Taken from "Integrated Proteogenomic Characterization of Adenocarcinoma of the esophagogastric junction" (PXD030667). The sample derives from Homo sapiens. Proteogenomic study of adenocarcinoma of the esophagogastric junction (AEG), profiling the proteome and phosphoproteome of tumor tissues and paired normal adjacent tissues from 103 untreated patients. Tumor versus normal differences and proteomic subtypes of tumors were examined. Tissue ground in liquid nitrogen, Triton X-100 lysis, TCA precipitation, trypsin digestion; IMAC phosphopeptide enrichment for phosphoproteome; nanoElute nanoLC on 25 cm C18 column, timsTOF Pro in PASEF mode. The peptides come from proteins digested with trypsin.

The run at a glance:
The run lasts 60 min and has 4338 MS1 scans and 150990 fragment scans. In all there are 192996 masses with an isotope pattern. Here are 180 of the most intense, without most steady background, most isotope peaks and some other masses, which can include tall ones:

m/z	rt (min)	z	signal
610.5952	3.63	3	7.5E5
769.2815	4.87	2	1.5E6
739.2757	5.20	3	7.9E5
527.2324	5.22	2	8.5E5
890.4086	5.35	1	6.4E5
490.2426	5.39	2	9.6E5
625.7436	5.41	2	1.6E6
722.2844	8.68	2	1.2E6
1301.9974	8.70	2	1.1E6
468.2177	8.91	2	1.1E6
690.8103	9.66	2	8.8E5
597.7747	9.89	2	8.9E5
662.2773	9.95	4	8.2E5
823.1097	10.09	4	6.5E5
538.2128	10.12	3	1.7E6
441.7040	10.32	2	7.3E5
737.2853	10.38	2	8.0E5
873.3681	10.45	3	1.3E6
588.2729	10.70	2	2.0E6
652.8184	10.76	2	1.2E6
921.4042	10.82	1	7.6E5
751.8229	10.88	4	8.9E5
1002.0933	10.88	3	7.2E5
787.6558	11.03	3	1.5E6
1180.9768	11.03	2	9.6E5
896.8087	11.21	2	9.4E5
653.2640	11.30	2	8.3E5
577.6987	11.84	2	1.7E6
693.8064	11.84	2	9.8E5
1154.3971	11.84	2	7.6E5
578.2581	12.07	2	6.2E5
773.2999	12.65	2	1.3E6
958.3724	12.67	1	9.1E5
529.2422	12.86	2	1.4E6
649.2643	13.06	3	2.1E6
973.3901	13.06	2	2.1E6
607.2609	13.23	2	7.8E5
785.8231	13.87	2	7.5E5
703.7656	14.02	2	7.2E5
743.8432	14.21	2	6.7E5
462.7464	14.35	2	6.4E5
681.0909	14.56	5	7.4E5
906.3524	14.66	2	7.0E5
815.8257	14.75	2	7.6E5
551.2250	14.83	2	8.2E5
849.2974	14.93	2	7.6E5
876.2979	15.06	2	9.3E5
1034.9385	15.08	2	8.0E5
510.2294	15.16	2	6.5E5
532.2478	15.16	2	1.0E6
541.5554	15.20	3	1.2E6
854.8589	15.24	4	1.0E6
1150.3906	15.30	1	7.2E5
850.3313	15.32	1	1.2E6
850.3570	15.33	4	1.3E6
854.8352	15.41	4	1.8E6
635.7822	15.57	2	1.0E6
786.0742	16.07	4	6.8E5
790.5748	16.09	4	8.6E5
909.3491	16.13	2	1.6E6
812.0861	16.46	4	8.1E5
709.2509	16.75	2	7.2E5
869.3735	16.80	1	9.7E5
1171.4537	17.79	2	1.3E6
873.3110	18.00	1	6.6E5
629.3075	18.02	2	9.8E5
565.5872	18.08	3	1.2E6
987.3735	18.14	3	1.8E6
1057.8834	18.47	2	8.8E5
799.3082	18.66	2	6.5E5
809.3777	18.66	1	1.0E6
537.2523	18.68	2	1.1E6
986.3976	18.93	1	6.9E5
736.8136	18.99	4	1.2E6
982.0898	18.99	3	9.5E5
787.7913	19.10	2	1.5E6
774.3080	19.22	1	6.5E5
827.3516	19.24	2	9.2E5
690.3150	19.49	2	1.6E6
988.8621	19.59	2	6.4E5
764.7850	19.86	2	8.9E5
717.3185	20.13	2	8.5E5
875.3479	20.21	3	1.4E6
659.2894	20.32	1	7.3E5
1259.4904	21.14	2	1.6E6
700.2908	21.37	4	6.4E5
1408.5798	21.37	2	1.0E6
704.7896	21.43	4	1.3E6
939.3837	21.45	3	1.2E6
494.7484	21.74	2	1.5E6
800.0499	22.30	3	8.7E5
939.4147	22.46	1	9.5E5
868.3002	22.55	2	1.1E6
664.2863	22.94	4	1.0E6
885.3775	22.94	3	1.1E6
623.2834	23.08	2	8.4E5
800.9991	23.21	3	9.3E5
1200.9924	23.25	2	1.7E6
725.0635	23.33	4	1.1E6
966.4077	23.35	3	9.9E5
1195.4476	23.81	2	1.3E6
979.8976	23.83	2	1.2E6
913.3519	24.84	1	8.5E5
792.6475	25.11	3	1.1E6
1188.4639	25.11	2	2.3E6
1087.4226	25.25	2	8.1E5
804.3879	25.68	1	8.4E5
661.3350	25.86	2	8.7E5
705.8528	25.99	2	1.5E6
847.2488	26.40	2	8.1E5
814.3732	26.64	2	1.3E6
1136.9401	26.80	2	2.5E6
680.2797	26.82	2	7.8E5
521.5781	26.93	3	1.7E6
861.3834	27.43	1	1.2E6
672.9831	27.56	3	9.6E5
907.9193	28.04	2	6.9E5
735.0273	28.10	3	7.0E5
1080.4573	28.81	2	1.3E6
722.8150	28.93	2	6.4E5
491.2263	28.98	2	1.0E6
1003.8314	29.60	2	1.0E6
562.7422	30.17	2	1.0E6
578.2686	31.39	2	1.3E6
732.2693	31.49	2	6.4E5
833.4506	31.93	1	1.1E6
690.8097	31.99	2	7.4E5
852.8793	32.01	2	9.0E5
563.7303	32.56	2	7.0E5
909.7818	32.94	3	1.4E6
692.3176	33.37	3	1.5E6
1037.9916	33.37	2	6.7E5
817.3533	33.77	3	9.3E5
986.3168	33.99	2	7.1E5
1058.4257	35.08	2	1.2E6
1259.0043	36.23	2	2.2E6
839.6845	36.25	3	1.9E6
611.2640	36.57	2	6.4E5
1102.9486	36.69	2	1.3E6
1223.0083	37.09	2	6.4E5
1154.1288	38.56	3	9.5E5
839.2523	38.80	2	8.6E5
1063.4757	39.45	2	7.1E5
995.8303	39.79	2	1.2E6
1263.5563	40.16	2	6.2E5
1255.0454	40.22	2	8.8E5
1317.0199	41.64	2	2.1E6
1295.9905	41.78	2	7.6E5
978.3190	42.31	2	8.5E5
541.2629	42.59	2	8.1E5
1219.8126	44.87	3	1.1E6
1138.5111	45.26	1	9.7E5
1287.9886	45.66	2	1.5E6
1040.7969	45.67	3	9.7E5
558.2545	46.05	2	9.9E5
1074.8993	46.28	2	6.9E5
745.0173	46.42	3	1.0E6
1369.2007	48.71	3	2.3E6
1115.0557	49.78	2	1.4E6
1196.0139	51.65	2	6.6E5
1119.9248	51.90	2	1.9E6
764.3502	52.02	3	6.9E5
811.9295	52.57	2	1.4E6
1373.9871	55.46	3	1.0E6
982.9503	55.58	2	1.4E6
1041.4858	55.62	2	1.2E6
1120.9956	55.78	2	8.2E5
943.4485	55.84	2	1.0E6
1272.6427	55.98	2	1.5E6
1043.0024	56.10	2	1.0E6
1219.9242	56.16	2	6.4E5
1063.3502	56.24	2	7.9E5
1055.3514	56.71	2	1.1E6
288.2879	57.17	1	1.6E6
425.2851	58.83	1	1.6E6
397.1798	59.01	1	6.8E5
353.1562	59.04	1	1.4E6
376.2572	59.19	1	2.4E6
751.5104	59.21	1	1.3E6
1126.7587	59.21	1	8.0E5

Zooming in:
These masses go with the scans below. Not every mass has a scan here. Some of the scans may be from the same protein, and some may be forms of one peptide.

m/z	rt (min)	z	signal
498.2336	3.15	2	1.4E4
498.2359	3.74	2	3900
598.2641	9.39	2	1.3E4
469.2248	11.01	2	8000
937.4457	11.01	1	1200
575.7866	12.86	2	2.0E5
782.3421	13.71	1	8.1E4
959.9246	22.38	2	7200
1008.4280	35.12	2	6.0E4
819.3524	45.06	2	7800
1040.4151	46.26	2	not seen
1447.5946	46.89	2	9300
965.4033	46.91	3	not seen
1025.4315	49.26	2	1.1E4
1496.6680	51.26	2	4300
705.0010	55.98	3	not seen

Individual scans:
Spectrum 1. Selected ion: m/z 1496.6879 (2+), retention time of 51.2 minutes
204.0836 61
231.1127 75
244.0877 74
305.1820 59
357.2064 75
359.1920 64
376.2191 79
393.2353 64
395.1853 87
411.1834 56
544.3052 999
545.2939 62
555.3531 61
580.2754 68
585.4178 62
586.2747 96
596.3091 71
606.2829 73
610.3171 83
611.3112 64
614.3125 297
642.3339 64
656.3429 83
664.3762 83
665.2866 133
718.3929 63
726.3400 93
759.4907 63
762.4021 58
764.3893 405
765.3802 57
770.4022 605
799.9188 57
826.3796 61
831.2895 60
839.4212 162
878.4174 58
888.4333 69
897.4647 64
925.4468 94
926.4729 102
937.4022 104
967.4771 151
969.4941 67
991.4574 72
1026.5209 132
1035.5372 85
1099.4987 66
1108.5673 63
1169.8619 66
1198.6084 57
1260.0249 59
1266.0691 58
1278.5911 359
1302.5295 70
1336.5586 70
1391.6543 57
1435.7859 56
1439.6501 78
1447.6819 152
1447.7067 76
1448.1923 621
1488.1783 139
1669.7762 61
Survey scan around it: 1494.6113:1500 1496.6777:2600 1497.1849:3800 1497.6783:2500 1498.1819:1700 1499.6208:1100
Putative peptide: LSVGEQPDVTHDPYEFLQS(ph)PEPAASAK
How sure: very likely, 90%
Protein: Bromodomain-containing protein 9 (BRD9, Q9H8M2)
Ions assigned:
mz,ion
305.1820,y3+ +SAK
376.2191,y4+ +A
544.3052,y6+ +PA
770.4022,y8+ +PE
937.4022,y9+ +S(ph)
357.2064,b4+
614.3125,b6+ +EQ
826.3796,b8+ +PD
925.4468,b9+ +V
1026.5209,b10+ +T
1278.5911,b12+ +HD
359.1920,y4-NH3+
839.4212,y9-H3PO4+
967.4771,y10-H3PO4+
596.3091,b6-H2O+
897.4647,a9+
1447.7067,prec-H3PO4++
1488.1783,prec-NH3++
665.2866,PDVTHD internal

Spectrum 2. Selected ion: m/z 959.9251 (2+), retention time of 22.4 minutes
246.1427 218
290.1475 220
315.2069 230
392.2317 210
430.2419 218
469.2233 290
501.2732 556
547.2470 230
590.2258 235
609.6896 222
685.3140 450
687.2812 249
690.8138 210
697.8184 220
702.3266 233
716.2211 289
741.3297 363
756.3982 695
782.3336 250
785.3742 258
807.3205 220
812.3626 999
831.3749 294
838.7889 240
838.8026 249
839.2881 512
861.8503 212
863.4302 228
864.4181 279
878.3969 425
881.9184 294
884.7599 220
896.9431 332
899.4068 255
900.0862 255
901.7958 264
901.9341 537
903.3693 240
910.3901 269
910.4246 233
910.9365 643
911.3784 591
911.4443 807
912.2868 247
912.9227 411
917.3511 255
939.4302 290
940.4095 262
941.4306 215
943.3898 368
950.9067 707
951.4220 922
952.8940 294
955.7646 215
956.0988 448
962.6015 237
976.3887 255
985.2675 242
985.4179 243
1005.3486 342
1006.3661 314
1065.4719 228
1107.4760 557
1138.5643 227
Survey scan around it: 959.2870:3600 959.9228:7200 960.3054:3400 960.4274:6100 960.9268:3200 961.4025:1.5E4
Putative peptide: AAFQEHGAPSS(ph)PGTAPASR
How sure: likely, 80%
Other contenders: AAFQEHGAPS(ph)SPGTAPASR - long shot, 5%
The site of the modification is ambiguous.
Protein: Membrane-associated phosphatidylinositol transfer protein 2 (PITPNM2, Q9BZ72)
Ions assigned (best match):
mz,ion
430.2419,y4+
501.2732,y5+ +A
756.3982,y8+ +PGT
1107.4760,y11+ +PSS(ph)
290.1475,b3+ +AAF
547.2470,b5+ +QE
741.3297,b7+ +HG
812.3626,b8+ +A
702.3266,y15-H3PO4++
1065.4719,b11-H3PO4+
910.9365,prec-H3PO4++
950.9067,prec-H2O++
911.4443,prec-H3PO4++ 13C

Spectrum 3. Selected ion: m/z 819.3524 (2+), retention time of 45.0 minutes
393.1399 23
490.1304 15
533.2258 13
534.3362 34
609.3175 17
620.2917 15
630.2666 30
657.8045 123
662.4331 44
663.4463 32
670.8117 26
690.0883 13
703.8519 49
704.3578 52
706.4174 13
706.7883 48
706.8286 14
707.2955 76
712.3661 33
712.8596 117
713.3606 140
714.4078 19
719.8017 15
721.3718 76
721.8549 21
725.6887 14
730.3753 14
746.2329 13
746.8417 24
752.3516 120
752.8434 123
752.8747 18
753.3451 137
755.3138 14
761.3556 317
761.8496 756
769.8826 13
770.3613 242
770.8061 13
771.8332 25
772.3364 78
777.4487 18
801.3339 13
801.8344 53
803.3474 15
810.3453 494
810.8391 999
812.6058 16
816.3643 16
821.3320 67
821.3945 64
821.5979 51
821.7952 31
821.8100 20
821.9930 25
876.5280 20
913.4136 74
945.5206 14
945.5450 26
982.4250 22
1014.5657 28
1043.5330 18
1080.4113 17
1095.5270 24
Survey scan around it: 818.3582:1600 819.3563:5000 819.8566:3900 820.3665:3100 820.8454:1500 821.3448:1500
Putative peptide: QPS(ph)DSS(ph)VDKFVLR
How sure: likely, 80%
Other contenders: QPS(ph)DS(ph)SVDKFVLR - long shot, 10%; QPSDS(ph)S(ph)VDKFVLR - long shot, 5%
The site of the modification is ambiguous.
Protein: Huntingtin (HTT, P42858)
Ions assigned (best match):
mz,ion
534.3362,y4+
662.4331,y5+ +K
777.4487,y6+ +D
876.5280,y7+ +V
1043.5330,y8+ +S(ph)
706.7883,y11++ +S(ph)DS
755.3138,y12++ +P
945.5450,y8-H3PO4+
657.8045,y11-H3PO4++
490.1304,b4-H2O+
770.3613,prec-H3PO4++
810.3453,prec-H2O++
810.8391,prec-NH3++
707.2955,y11++ 13C

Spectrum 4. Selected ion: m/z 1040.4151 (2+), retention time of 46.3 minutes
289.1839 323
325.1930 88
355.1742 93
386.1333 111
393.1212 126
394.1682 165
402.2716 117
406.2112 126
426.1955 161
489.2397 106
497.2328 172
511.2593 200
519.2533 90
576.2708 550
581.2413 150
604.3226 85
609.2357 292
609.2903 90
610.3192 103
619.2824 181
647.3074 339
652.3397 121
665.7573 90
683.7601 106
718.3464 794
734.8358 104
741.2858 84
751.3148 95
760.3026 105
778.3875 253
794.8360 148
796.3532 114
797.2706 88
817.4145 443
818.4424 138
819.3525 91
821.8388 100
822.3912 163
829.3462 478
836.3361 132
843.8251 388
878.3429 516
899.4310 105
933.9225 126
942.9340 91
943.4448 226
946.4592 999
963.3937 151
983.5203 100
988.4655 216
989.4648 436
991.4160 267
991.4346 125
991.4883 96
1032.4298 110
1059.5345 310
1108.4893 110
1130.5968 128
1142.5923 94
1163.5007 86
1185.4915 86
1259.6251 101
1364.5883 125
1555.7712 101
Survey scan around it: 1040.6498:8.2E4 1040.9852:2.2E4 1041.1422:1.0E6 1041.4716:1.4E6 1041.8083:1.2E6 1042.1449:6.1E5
Putative peptide: LLS(ph)PQMS(ph)GEEEDSDLAAK
How sure: very likely, 90%
Protein: Huntingtin (HTT, P42858)
Ions assigned:
mz,ion
289.1839,y3+ +AAK
402.2716,y4+ +L
604.3226,y6+ +SD
1163.5007,y11+
665.7573,y12++ +S(ph)
843.8251,y15++ +PQM
394.1682,b3+ +LLS(ph)
619.2824,b5+ +PQ
794.8360,y15-H3PO4++
878.3429,y16-H3PO4++
652.3397,b6-H3PO4+
819.3525,b7-H3PO4+
991.4346,prec-H3PO4++

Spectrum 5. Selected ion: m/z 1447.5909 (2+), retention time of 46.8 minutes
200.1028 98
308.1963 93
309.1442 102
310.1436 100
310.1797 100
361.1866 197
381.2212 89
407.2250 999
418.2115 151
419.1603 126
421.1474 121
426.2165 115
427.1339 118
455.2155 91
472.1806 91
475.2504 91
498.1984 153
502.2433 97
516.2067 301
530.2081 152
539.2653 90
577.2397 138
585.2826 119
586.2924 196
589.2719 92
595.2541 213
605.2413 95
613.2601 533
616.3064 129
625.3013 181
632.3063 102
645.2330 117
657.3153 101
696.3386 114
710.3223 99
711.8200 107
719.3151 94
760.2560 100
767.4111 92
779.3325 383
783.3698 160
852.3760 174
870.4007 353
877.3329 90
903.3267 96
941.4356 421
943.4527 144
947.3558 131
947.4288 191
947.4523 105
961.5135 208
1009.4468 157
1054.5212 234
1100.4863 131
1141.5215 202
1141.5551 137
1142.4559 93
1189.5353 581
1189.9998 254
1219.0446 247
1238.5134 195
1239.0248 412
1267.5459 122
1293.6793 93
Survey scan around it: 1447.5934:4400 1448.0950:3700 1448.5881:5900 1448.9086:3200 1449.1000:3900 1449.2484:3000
Putative peptide: TEMGPPPS(ph)PASTC(cam)SDASSIASSASMPYK
How sure: very likely, 85%
Other contenders: TEMGPPPSPASTC(cam)SDAS(ph)SIASSASMPYK - long shot, 5%
The site of the modification is ambiguous.
Protein: E3 ubiquitin-protein ligase UBR5 (UBR5, O95071)
Ions assigned (best match):
mz,ion
310.1797,y2+ +YK
407.2250,y3+ +P
625.3013,y5+ +SM
696.3386,y6+ +A
783.3698,y7+ +S
870.4007,y8+ +S
941.4356,y9+ +A
1054.5212,y10+ +I
1141.5551,y11+ +S
1009.4468,y20++
1189.9998,y23++ +PPS(ph)
1238.5134,y24++ +P
419.1603,b4+
516.2067,b5+ +P
613.2601,b6+ +P
710.3223,b7+ +P
1189.5353,y24-H3PO4++
498.1984,b5-H2O+
595.2541,b6-H2O+
779.3325,b8-H3PO4+
947.4288,b10-H3PO4+
1239.0248,y24++ 13C

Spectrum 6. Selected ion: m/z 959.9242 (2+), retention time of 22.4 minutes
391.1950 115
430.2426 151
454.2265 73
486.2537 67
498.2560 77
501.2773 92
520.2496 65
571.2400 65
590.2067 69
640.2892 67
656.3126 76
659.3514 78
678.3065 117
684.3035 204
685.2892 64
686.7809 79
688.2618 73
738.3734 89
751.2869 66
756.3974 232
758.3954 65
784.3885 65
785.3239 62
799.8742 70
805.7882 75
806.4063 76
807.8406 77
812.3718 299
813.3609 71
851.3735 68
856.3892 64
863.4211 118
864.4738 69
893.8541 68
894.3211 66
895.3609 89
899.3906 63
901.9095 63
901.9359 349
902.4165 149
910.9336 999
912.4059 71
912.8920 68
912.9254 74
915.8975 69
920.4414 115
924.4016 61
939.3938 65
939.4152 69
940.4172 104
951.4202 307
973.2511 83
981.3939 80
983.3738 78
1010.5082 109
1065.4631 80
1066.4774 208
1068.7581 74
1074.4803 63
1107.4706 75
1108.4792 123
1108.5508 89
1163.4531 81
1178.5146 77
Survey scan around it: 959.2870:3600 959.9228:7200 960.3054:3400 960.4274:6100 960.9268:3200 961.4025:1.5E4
Putative peptide: AAFQEHGAPSS(ph)PGTAPASR
How sure: likely, 75%
Other contenders: AAFQEHGAPS(ph)SPGTAPASR - long shot, 10%
The site of the modification is ambiguous.
Protein: Membrane-associated phosphatidylinositol transfer protein 2 (PITPNM2, Q9BZ72)
Ions assigned (best match):
mz,ion
430.2426,y4+
501.2773,y5+ +A
659.3514,y7+ +GT
756.3974,y8+ +P
1107.4706,y11+ +PSS(ph)
1178.5146,y12+ +A
924.4016,y18++
684.3035,b6+
812.3718,b8+ +GA
1163.4531,b11+ +PSS(ph)
915.8975,y18-NH3++
1065.4631,b11-H3PO4+
785.3239,b16-NH3++
656.3126,a6+
910.9336,prec-H3PO4++
951.4202,prec-NH3++

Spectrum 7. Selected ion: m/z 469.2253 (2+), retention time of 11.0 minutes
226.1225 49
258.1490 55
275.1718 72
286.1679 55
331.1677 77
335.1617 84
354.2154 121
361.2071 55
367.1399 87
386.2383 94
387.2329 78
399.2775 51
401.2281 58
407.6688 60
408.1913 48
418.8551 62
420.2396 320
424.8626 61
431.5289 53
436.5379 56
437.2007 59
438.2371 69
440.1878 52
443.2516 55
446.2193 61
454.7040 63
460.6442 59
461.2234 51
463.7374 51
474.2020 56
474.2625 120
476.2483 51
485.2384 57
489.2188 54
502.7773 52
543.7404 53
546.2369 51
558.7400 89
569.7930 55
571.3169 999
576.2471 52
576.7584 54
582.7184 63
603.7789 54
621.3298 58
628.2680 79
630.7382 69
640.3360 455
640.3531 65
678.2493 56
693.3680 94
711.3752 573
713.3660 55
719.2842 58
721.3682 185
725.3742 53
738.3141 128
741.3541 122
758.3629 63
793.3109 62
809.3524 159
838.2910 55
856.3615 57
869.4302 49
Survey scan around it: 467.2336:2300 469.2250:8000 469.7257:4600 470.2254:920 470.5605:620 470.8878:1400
Putative peptide: KAS(ph)PGLER
How sure: near certain, 98%
Protein: Membrane-associated phosphatidylinositol transfer protein 2 (PITPNM2, Q9BZ72)
Ions assigned:
mz,ion
474.2625,y4+
571.3169,y5+ +P
286.1679,y5++
738.3141,y6+ +S(ph)
809.3524,y7+ +A
367.1399,b3+ +KAS(ph)
640.3360,y6-H3PO4+
711.3752,y7-H3PO4+
420.2396,prec-H3PO4++

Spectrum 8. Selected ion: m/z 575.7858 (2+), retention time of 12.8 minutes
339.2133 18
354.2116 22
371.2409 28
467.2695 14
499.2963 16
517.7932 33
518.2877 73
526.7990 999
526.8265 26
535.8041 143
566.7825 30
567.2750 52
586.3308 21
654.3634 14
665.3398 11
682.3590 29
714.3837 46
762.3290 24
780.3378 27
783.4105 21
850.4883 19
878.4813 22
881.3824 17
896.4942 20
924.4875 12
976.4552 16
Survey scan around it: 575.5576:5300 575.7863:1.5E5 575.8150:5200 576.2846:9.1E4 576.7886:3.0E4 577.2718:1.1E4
Putative peptide: RIS(ph)QSQPVR
How sure: near certain, 99%
Protein: E3 ubiquitin-protein ligase UBR5 (UBR5, O95071)
Ions assigned:
mz,ion
371.2409,y3+ +PVR
499.2963,y4+ +Q
586.3308,y5+ +S
714.3837,y6+ +Q
881.3824,y7+ +S(ph)
780.3378,b6+
976.4552,b8+ +PV
354.2116,y3-NH3+
783.4105,y7-H3PO4+
896.4942,y8-H3PO4+
339.2133,b3-H3PO4+
467.2695,b4-H3PO4+
682.3590,b6-H3PO4+
762.3290,b6-H2O+
878.4813,b8-H3PO4+
526.7990,prec-H3PO4++
566.7825,prec-H2O++
567.2750,prec-NH3++

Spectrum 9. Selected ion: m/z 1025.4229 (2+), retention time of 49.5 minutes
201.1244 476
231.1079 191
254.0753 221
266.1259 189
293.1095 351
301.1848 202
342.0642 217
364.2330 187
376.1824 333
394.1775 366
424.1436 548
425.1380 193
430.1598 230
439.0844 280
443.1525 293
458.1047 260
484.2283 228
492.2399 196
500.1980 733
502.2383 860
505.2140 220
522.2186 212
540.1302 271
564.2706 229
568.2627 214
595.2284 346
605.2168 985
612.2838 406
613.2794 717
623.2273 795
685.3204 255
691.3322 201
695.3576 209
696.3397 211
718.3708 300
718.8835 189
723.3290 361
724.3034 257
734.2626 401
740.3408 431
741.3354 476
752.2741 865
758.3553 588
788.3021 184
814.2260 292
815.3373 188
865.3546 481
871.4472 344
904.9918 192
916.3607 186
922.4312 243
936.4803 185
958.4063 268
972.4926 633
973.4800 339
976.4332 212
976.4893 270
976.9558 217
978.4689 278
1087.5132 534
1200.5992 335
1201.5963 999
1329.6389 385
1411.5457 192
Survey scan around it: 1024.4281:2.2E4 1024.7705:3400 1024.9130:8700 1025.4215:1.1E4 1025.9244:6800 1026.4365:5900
Putative peptide: S(ph)DSSTYELDTIQQHQAF
How sure: toss-up, 50%
Other contenders: SDSS(ph)TYELDTIQQHQAF - long shot, 20%; SDS(ph)STYELDTIQQHQAF - long shot, 15%
The site of the modification is ambiguous.
Protein: Membrane-associated phosphatidylinositol transfer protein 2 (PITPNM2, Q9BZ72)
Ions assigned (best match):
mz,ion
502.2383,y4+
758.3553,y6+ +QQ
871.4472,y7+ +I
972.4926,y8+ +T
1087.5132,y9+ +D
1200.5992,y10+ +L
1329.6389,y11+ +E
484.2283,y4-H2O+
741.3354,y6-NH3+
439.0844,b4-H2O+
540.1302,b5-H2O+
623.2273,b6-H3PO4+
752.2741,b7-H3PO4+
865.3546,b8-H3PO4+
342.0642,a3+
976.4332,prec-H3PO4++

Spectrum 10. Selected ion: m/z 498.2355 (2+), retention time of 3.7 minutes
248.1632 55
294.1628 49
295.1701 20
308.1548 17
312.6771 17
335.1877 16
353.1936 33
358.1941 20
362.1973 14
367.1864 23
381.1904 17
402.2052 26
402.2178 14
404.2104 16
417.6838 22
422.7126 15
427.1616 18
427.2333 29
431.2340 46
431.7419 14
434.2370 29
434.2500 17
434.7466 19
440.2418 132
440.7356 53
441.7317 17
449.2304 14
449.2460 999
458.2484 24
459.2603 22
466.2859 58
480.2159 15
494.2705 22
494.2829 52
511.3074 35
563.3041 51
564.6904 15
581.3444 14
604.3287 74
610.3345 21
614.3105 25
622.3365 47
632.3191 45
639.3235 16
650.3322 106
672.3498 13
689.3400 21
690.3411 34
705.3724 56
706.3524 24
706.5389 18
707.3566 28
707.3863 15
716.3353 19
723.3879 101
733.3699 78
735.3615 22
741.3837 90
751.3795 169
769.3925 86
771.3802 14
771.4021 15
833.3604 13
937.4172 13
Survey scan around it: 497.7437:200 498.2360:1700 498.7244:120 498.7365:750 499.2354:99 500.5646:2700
Putative peptide: RHSLS(ph)STK
How sure: likely, 75%
Other contenders: RHSLSS(ph)TK - long shot, 20%
The site of the modification is ambiguous.
Protein: Huntingtin (HTT, P42858)
Ions assigned (best match):
mz,ion
248.1632,y2+ +TK
335.1877,y3+ +S
294.1628,b2+ +RH
494.2829,b4+ +SL
404.2104,y4-H3PO4+
604.3287,y6-H3PO4+
741.3837,y7-H3PO4+
563.3041,b5-H3PO4+
650.3322,b6-H3PO4+
751.3795,b7-H3PO4+
466.2859,a4+
449.2460,prec-H3PO4++

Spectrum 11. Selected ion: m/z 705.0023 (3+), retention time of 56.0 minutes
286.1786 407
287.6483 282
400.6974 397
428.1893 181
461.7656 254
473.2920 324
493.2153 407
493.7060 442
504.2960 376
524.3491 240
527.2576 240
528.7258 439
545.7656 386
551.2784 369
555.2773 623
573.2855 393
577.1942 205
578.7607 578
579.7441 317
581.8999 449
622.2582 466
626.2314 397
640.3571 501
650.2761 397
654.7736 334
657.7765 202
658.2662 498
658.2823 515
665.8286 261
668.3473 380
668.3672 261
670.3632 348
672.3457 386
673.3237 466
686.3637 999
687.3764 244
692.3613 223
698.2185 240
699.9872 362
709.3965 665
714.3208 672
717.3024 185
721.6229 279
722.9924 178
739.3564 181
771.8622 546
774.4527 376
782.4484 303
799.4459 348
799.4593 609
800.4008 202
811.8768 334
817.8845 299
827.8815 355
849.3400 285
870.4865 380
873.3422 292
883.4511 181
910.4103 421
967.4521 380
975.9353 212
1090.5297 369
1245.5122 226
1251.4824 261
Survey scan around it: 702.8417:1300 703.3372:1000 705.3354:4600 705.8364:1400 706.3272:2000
Putative peptide: SGSIVELIAGGGSSC(cam)S(ph)PVLSR
How sure: likely, 75%
Other contenders: SGSIVELIAGGGSSC(cam)SPVLS(ph)R - long shot, 5%; SGSIVELIAGGGSS(ph)C(cam)SPVLSR - long shot, 5%
The site of the modification is ambiguous.
Protein: Huntingtin (HTT, P42858)
Ions assigned (best match):
mz,ion
286.1786,y5++
493.2153,y8++ +SC(cam)S(ph)
622.2582,y12++
657.7765,y13++ +A
714.3208,y14++ +I
573.2855,b6+
686.3637,b7+ +L
799.4593,b8+ +I
870.4865,b9+ +A
800.4008,y7-H3PO4+
555.2773,b6-H2O+
668.3672,b7-H2O+
672.3457,prec-H3PO4+++

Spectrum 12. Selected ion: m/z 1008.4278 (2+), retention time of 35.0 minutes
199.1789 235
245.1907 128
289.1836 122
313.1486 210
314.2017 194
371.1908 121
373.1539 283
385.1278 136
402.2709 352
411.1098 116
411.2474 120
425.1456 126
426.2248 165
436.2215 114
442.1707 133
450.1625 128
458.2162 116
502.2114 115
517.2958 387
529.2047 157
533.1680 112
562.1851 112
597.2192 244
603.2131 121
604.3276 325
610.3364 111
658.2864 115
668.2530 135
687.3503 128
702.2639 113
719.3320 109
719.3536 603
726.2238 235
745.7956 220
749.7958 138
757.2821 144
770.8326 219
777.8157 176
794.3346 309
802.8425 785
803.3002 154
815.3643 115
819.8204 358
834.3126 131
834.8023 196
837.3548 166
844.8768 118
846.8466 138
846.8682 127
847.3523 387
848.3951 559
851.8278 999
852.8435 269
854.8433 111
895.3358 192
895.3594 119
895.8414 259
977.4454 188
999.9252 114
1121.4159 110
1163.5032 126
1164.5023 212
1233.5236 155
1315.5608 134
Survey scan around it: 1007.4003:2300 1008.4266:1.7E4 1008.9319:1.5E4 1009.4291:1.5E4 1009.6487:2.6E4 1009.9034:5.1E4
Compared with scan 4, this peptide measures about 63.97 Da lighter. Shared peaks include scan 4's y3+, y4+, y6+ and y11+.
Putative peptide: LLSPQM(ox)S(ph)GEEEDSDLAAK
How sure: near certain, 99%
Protein: Huntingtin (HTT, P42858)
Ions assigned:
mz,ion
289.1836,y3+ +AAK
402.2709,y4+ +L
517.2958,y5+ +D
604.3276,y6+ +S
719.3536,y7+ +D
848.3951,y8+ +E
977.4454,y9+ +E
1163.5032,y11+ +GE
803.3002,y14++ +QM(ox)S(ph)
851.8278,y15++ +P
895.3358,y16++ +S
314.2017,b3+ +LLS
802.8425,y15-H3PO4++
199.1789,a2+
313.1486,SPQ internal
371.1908,DLAA internal
373.1539,PQM(ox) internal
895.8414,y16++ 13C

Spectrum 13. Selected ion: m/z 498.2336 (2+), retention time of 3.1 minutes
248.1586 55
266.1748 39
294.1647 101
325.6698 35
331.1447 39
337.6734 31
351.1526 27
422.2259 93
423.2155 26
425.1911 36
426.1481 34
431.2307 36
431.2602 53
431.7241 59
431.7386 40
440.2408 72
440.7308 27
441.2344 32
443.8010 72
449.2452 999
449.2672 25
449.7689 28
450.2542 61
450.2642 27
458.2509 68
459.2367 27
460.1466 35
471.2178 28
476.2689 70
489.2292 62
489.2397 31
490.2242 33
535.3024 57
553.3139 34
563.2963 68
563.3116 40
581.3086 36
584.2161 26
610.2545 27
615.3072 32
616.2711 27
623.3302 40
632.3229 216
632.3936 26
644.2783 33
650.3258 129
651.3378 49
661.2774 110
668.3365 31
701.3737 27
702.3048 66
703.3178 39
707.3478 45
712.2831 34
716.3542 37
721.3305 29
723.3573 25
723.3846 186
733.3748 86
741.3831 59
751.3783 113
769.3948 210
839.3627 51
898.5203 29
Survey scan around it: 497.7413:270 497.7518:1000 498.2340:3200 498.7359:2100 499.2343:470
Putative peptide: RHS(ph)LSSTK
How sure: near certain, 98%
Protein: Huntingtin (HTT, P42858)
Ions assigned:
mz,ion
248.1586,y2+ +TK
422.2259,y4+ +SS
535.3024,y5+ +L
702.3048,y6+ +S(ph)
839.3627,y7+ +H
294.1647,b2+ +RH
661.2774,b5+ +S(ph)LS
331.1447,b5++
425.1911,b7++ +ST
741.3831,y7-H3PO4+
476.2689,b4-H3PO4+
563.3116,b5-H3PO4+
650.3258,b6-H3PO4+
325.6698,b6-H3PO4++
751.3783,b7-H3PO4+
266.1748,a2+
449.2452,prec-H3PO4++
489.2292,prec-H2O++

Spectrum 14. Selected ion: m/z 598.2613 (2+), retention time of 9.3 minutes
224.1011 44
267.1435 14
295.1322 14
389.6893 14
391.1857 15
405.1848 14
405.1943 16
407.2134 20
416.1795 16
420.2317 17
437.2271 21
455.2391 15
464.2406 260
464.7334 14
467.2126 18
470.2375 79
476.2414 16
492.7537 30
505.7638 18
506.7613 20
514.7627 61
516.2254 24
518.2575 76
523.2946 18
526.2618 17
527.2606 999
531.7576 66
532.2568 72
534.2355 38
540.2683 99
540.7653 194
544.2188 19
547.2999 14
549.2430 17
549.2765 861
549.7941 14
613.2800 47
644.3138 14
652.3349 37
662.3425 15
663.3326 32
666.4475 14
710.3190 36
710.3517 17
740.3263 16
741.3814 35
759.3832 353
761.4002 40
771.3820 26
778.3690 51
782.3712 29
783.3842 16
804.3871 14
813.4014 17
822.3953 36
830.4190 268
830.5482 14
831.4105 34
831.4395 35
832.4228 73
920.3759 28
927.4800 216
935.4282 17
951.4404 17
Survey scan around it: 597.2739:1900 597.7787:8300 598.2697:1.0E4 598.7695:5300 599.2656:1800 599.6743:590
Putative peptide: S(ph)TPAPKEEEK
How sure: very likely, 90%
Other contenders: ST(ph)PAPKEEEK - long shot, 10%
The site of the modification is ambiguous.
Protein: E3 ubiquitin-protein ligase UBR5 (UBR5, O95071)
Ions assigned (best match):
mz,ion
405.1943,y3+ +EEK
534.2355,y4+ +E
759.3832,y6+ +PK
830.4190,y7+ +A
927.4800,y8+ +P
464.2406,y8++
514.7627,y9++ +T
920.3759,b8+
516.2254,y4-H2O+
644.3138,y5-H2O+
741.3814,y6-H2O+
813.4014,y7-NH3+
455.2391,y8-H2O++
505.7638,y9-H2O++
822.3953,b8-H3PO4+
951.4404,b9-H3PO4+
549.2765,prec-H3PO4++
613.2800,PKEEE internal

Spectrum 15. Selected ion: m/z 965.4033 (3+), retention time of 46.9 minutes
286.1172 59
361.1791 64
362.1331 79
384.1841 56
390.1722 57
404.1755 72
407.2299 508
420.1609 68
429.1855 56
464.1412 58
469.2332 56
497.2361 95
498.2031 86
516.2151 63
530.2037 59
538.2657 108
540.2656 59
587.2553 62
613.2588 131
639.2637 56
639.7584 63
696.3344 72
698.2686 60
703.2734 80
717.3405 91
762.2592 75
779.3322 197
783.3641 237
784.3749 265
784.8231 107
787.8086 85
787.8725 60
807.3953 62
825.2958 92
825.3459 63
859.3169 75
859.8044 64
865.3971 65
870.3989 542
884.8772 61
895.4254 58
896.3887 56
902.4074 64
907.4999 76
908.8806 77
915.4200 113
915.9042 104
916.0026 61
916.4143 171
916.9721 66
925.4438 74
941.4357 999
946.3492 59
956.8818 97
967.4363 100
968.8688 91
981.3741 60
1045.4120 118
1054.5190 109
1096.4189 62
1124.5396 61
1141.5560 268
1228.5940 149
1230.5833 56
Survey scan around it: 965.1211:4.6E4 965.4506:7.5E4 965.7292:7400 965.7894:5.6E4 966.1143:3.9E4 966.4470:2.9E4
The same neutral mass as scan 5, in a different charge state and at about the same time. Recurring here: that scan's b6+, y3+, y6+, y7+, y8+, y9+, y10+ and y11+.
Putative peptide: TEMGPPPS(ph)PASTC(cam)SDASSIASSASMPYK
How sure: likely, 80%
Other contenders: TEMGPPPSPASTC(cam)S(ph)DASSIASSASMPYK - long shot, 10%; TEMGPPPSPAS(ph)TC(cam)SDASSIASSASMPYK - long shot, 5%
The site of the modification is ambiguous.
Protein: E3 ubiquitin-protein ligase UBR5 (UBR5, O95071)
Ions assigned (best match):
mz,ion
407.2299,y3+ +PYK
538.2657,y4+ +M
696.3344,y6+ +AS
783.3641,y7+ +S
870.3989,y8+ +S
941.4357,y9+ +A
1054.5190,y10+ +I
1141.5560,y11+ +S
1228.5940,y12+ +S
362.1331,b3+ +TEM
516.2151,b5+ +GP
613.2588,b6+ +P
1045.4120,b10+
1124.5396,y11-NH3+
498.2031,b5-H2O+
779.3322,b8-H3PO4+
859.3169,b8-H2O+
464.1412,TC(cam)SD internal

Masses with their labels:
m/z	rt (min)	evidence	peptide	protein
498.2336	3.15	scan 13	RHS(ph)LSSTK	HTT
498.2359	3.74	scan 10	RHSLS(ph)STK (site uncertain)	HTT
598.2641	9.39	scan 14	S(ph)TPAPKEEEK (site uncertain)	UBR5
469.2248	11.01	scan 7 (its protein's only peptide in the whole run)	KAS(ph)PGLER	PITPNM2 (rests on one peptide)
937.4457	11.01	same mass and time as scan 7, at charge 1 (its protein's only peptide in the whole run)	KAS(ph)PGLER	PITPNM2 (rests on one peptide)
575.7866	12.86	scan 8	RIS(ph)QSQPVR	UBR5
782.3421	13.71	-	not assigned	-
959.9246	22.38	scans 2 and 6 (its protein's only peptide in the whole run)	AAFQEHGAPSS(ph)PGTAPASR (site uncertain)	PITPNM2 (rests on one peptide)
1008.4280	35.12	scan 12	LLSPQM(ox)S(ph)GEEEDSDLAAK	HTT
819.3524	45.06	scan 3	QPS(ph)DSS(ph)VDKFVLR (site uncertain)	HTT
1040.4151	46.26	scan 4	LLS(ph)PQMS(ph)GEEEDSDLAAK	HTT
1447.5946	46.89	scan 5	TEMGPPPS(ph)PASTC(cam)SDASSIASSASMPYK (site uncertain)	UBR5
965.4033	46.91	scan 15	TEMGPPPS(ph)PASTC(cam)SDASSIASSASMPYK (site uncertain)	UBR5
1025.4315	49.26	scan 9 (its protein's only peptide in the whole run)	S(ph)DSSTYELDTIQQHQAF (site uncertain)	PITPNM2 (rests on one peptide)
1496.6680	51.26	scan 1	LSVGEQPDVTHDPYEFLQS(ph)PEPAASAK	BRD9
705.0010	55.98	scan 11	SGSIVELIAGGGSSC(cam)S(ph)PVLSR (site uncertain)	HTT

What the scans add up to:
- Scans 2, 6, 7 and 9: 3 peptides of Membrane-associated phosphatidylinositol transfer protein 2 (PITPNM2, Q9BZ72). These scans cover residues 666-682, 810-828 and 892-899 of its 1349 residues.
- Scans 3, 4, 10, 11, 12 and 13: 4 peptides of Huntingtin (HTT, P42858). These scans cover residues 417-437, 638-650 and 1860-1885 of its 3142 residues.
- Scans 5, 8, 14 and 15: 3 peptides of E3 ubiquitin-protein ligase UBR5 (UBR5, O95071). These scans cover residues 605-632, 636-645 and 1547-1555 of its 2799 residues.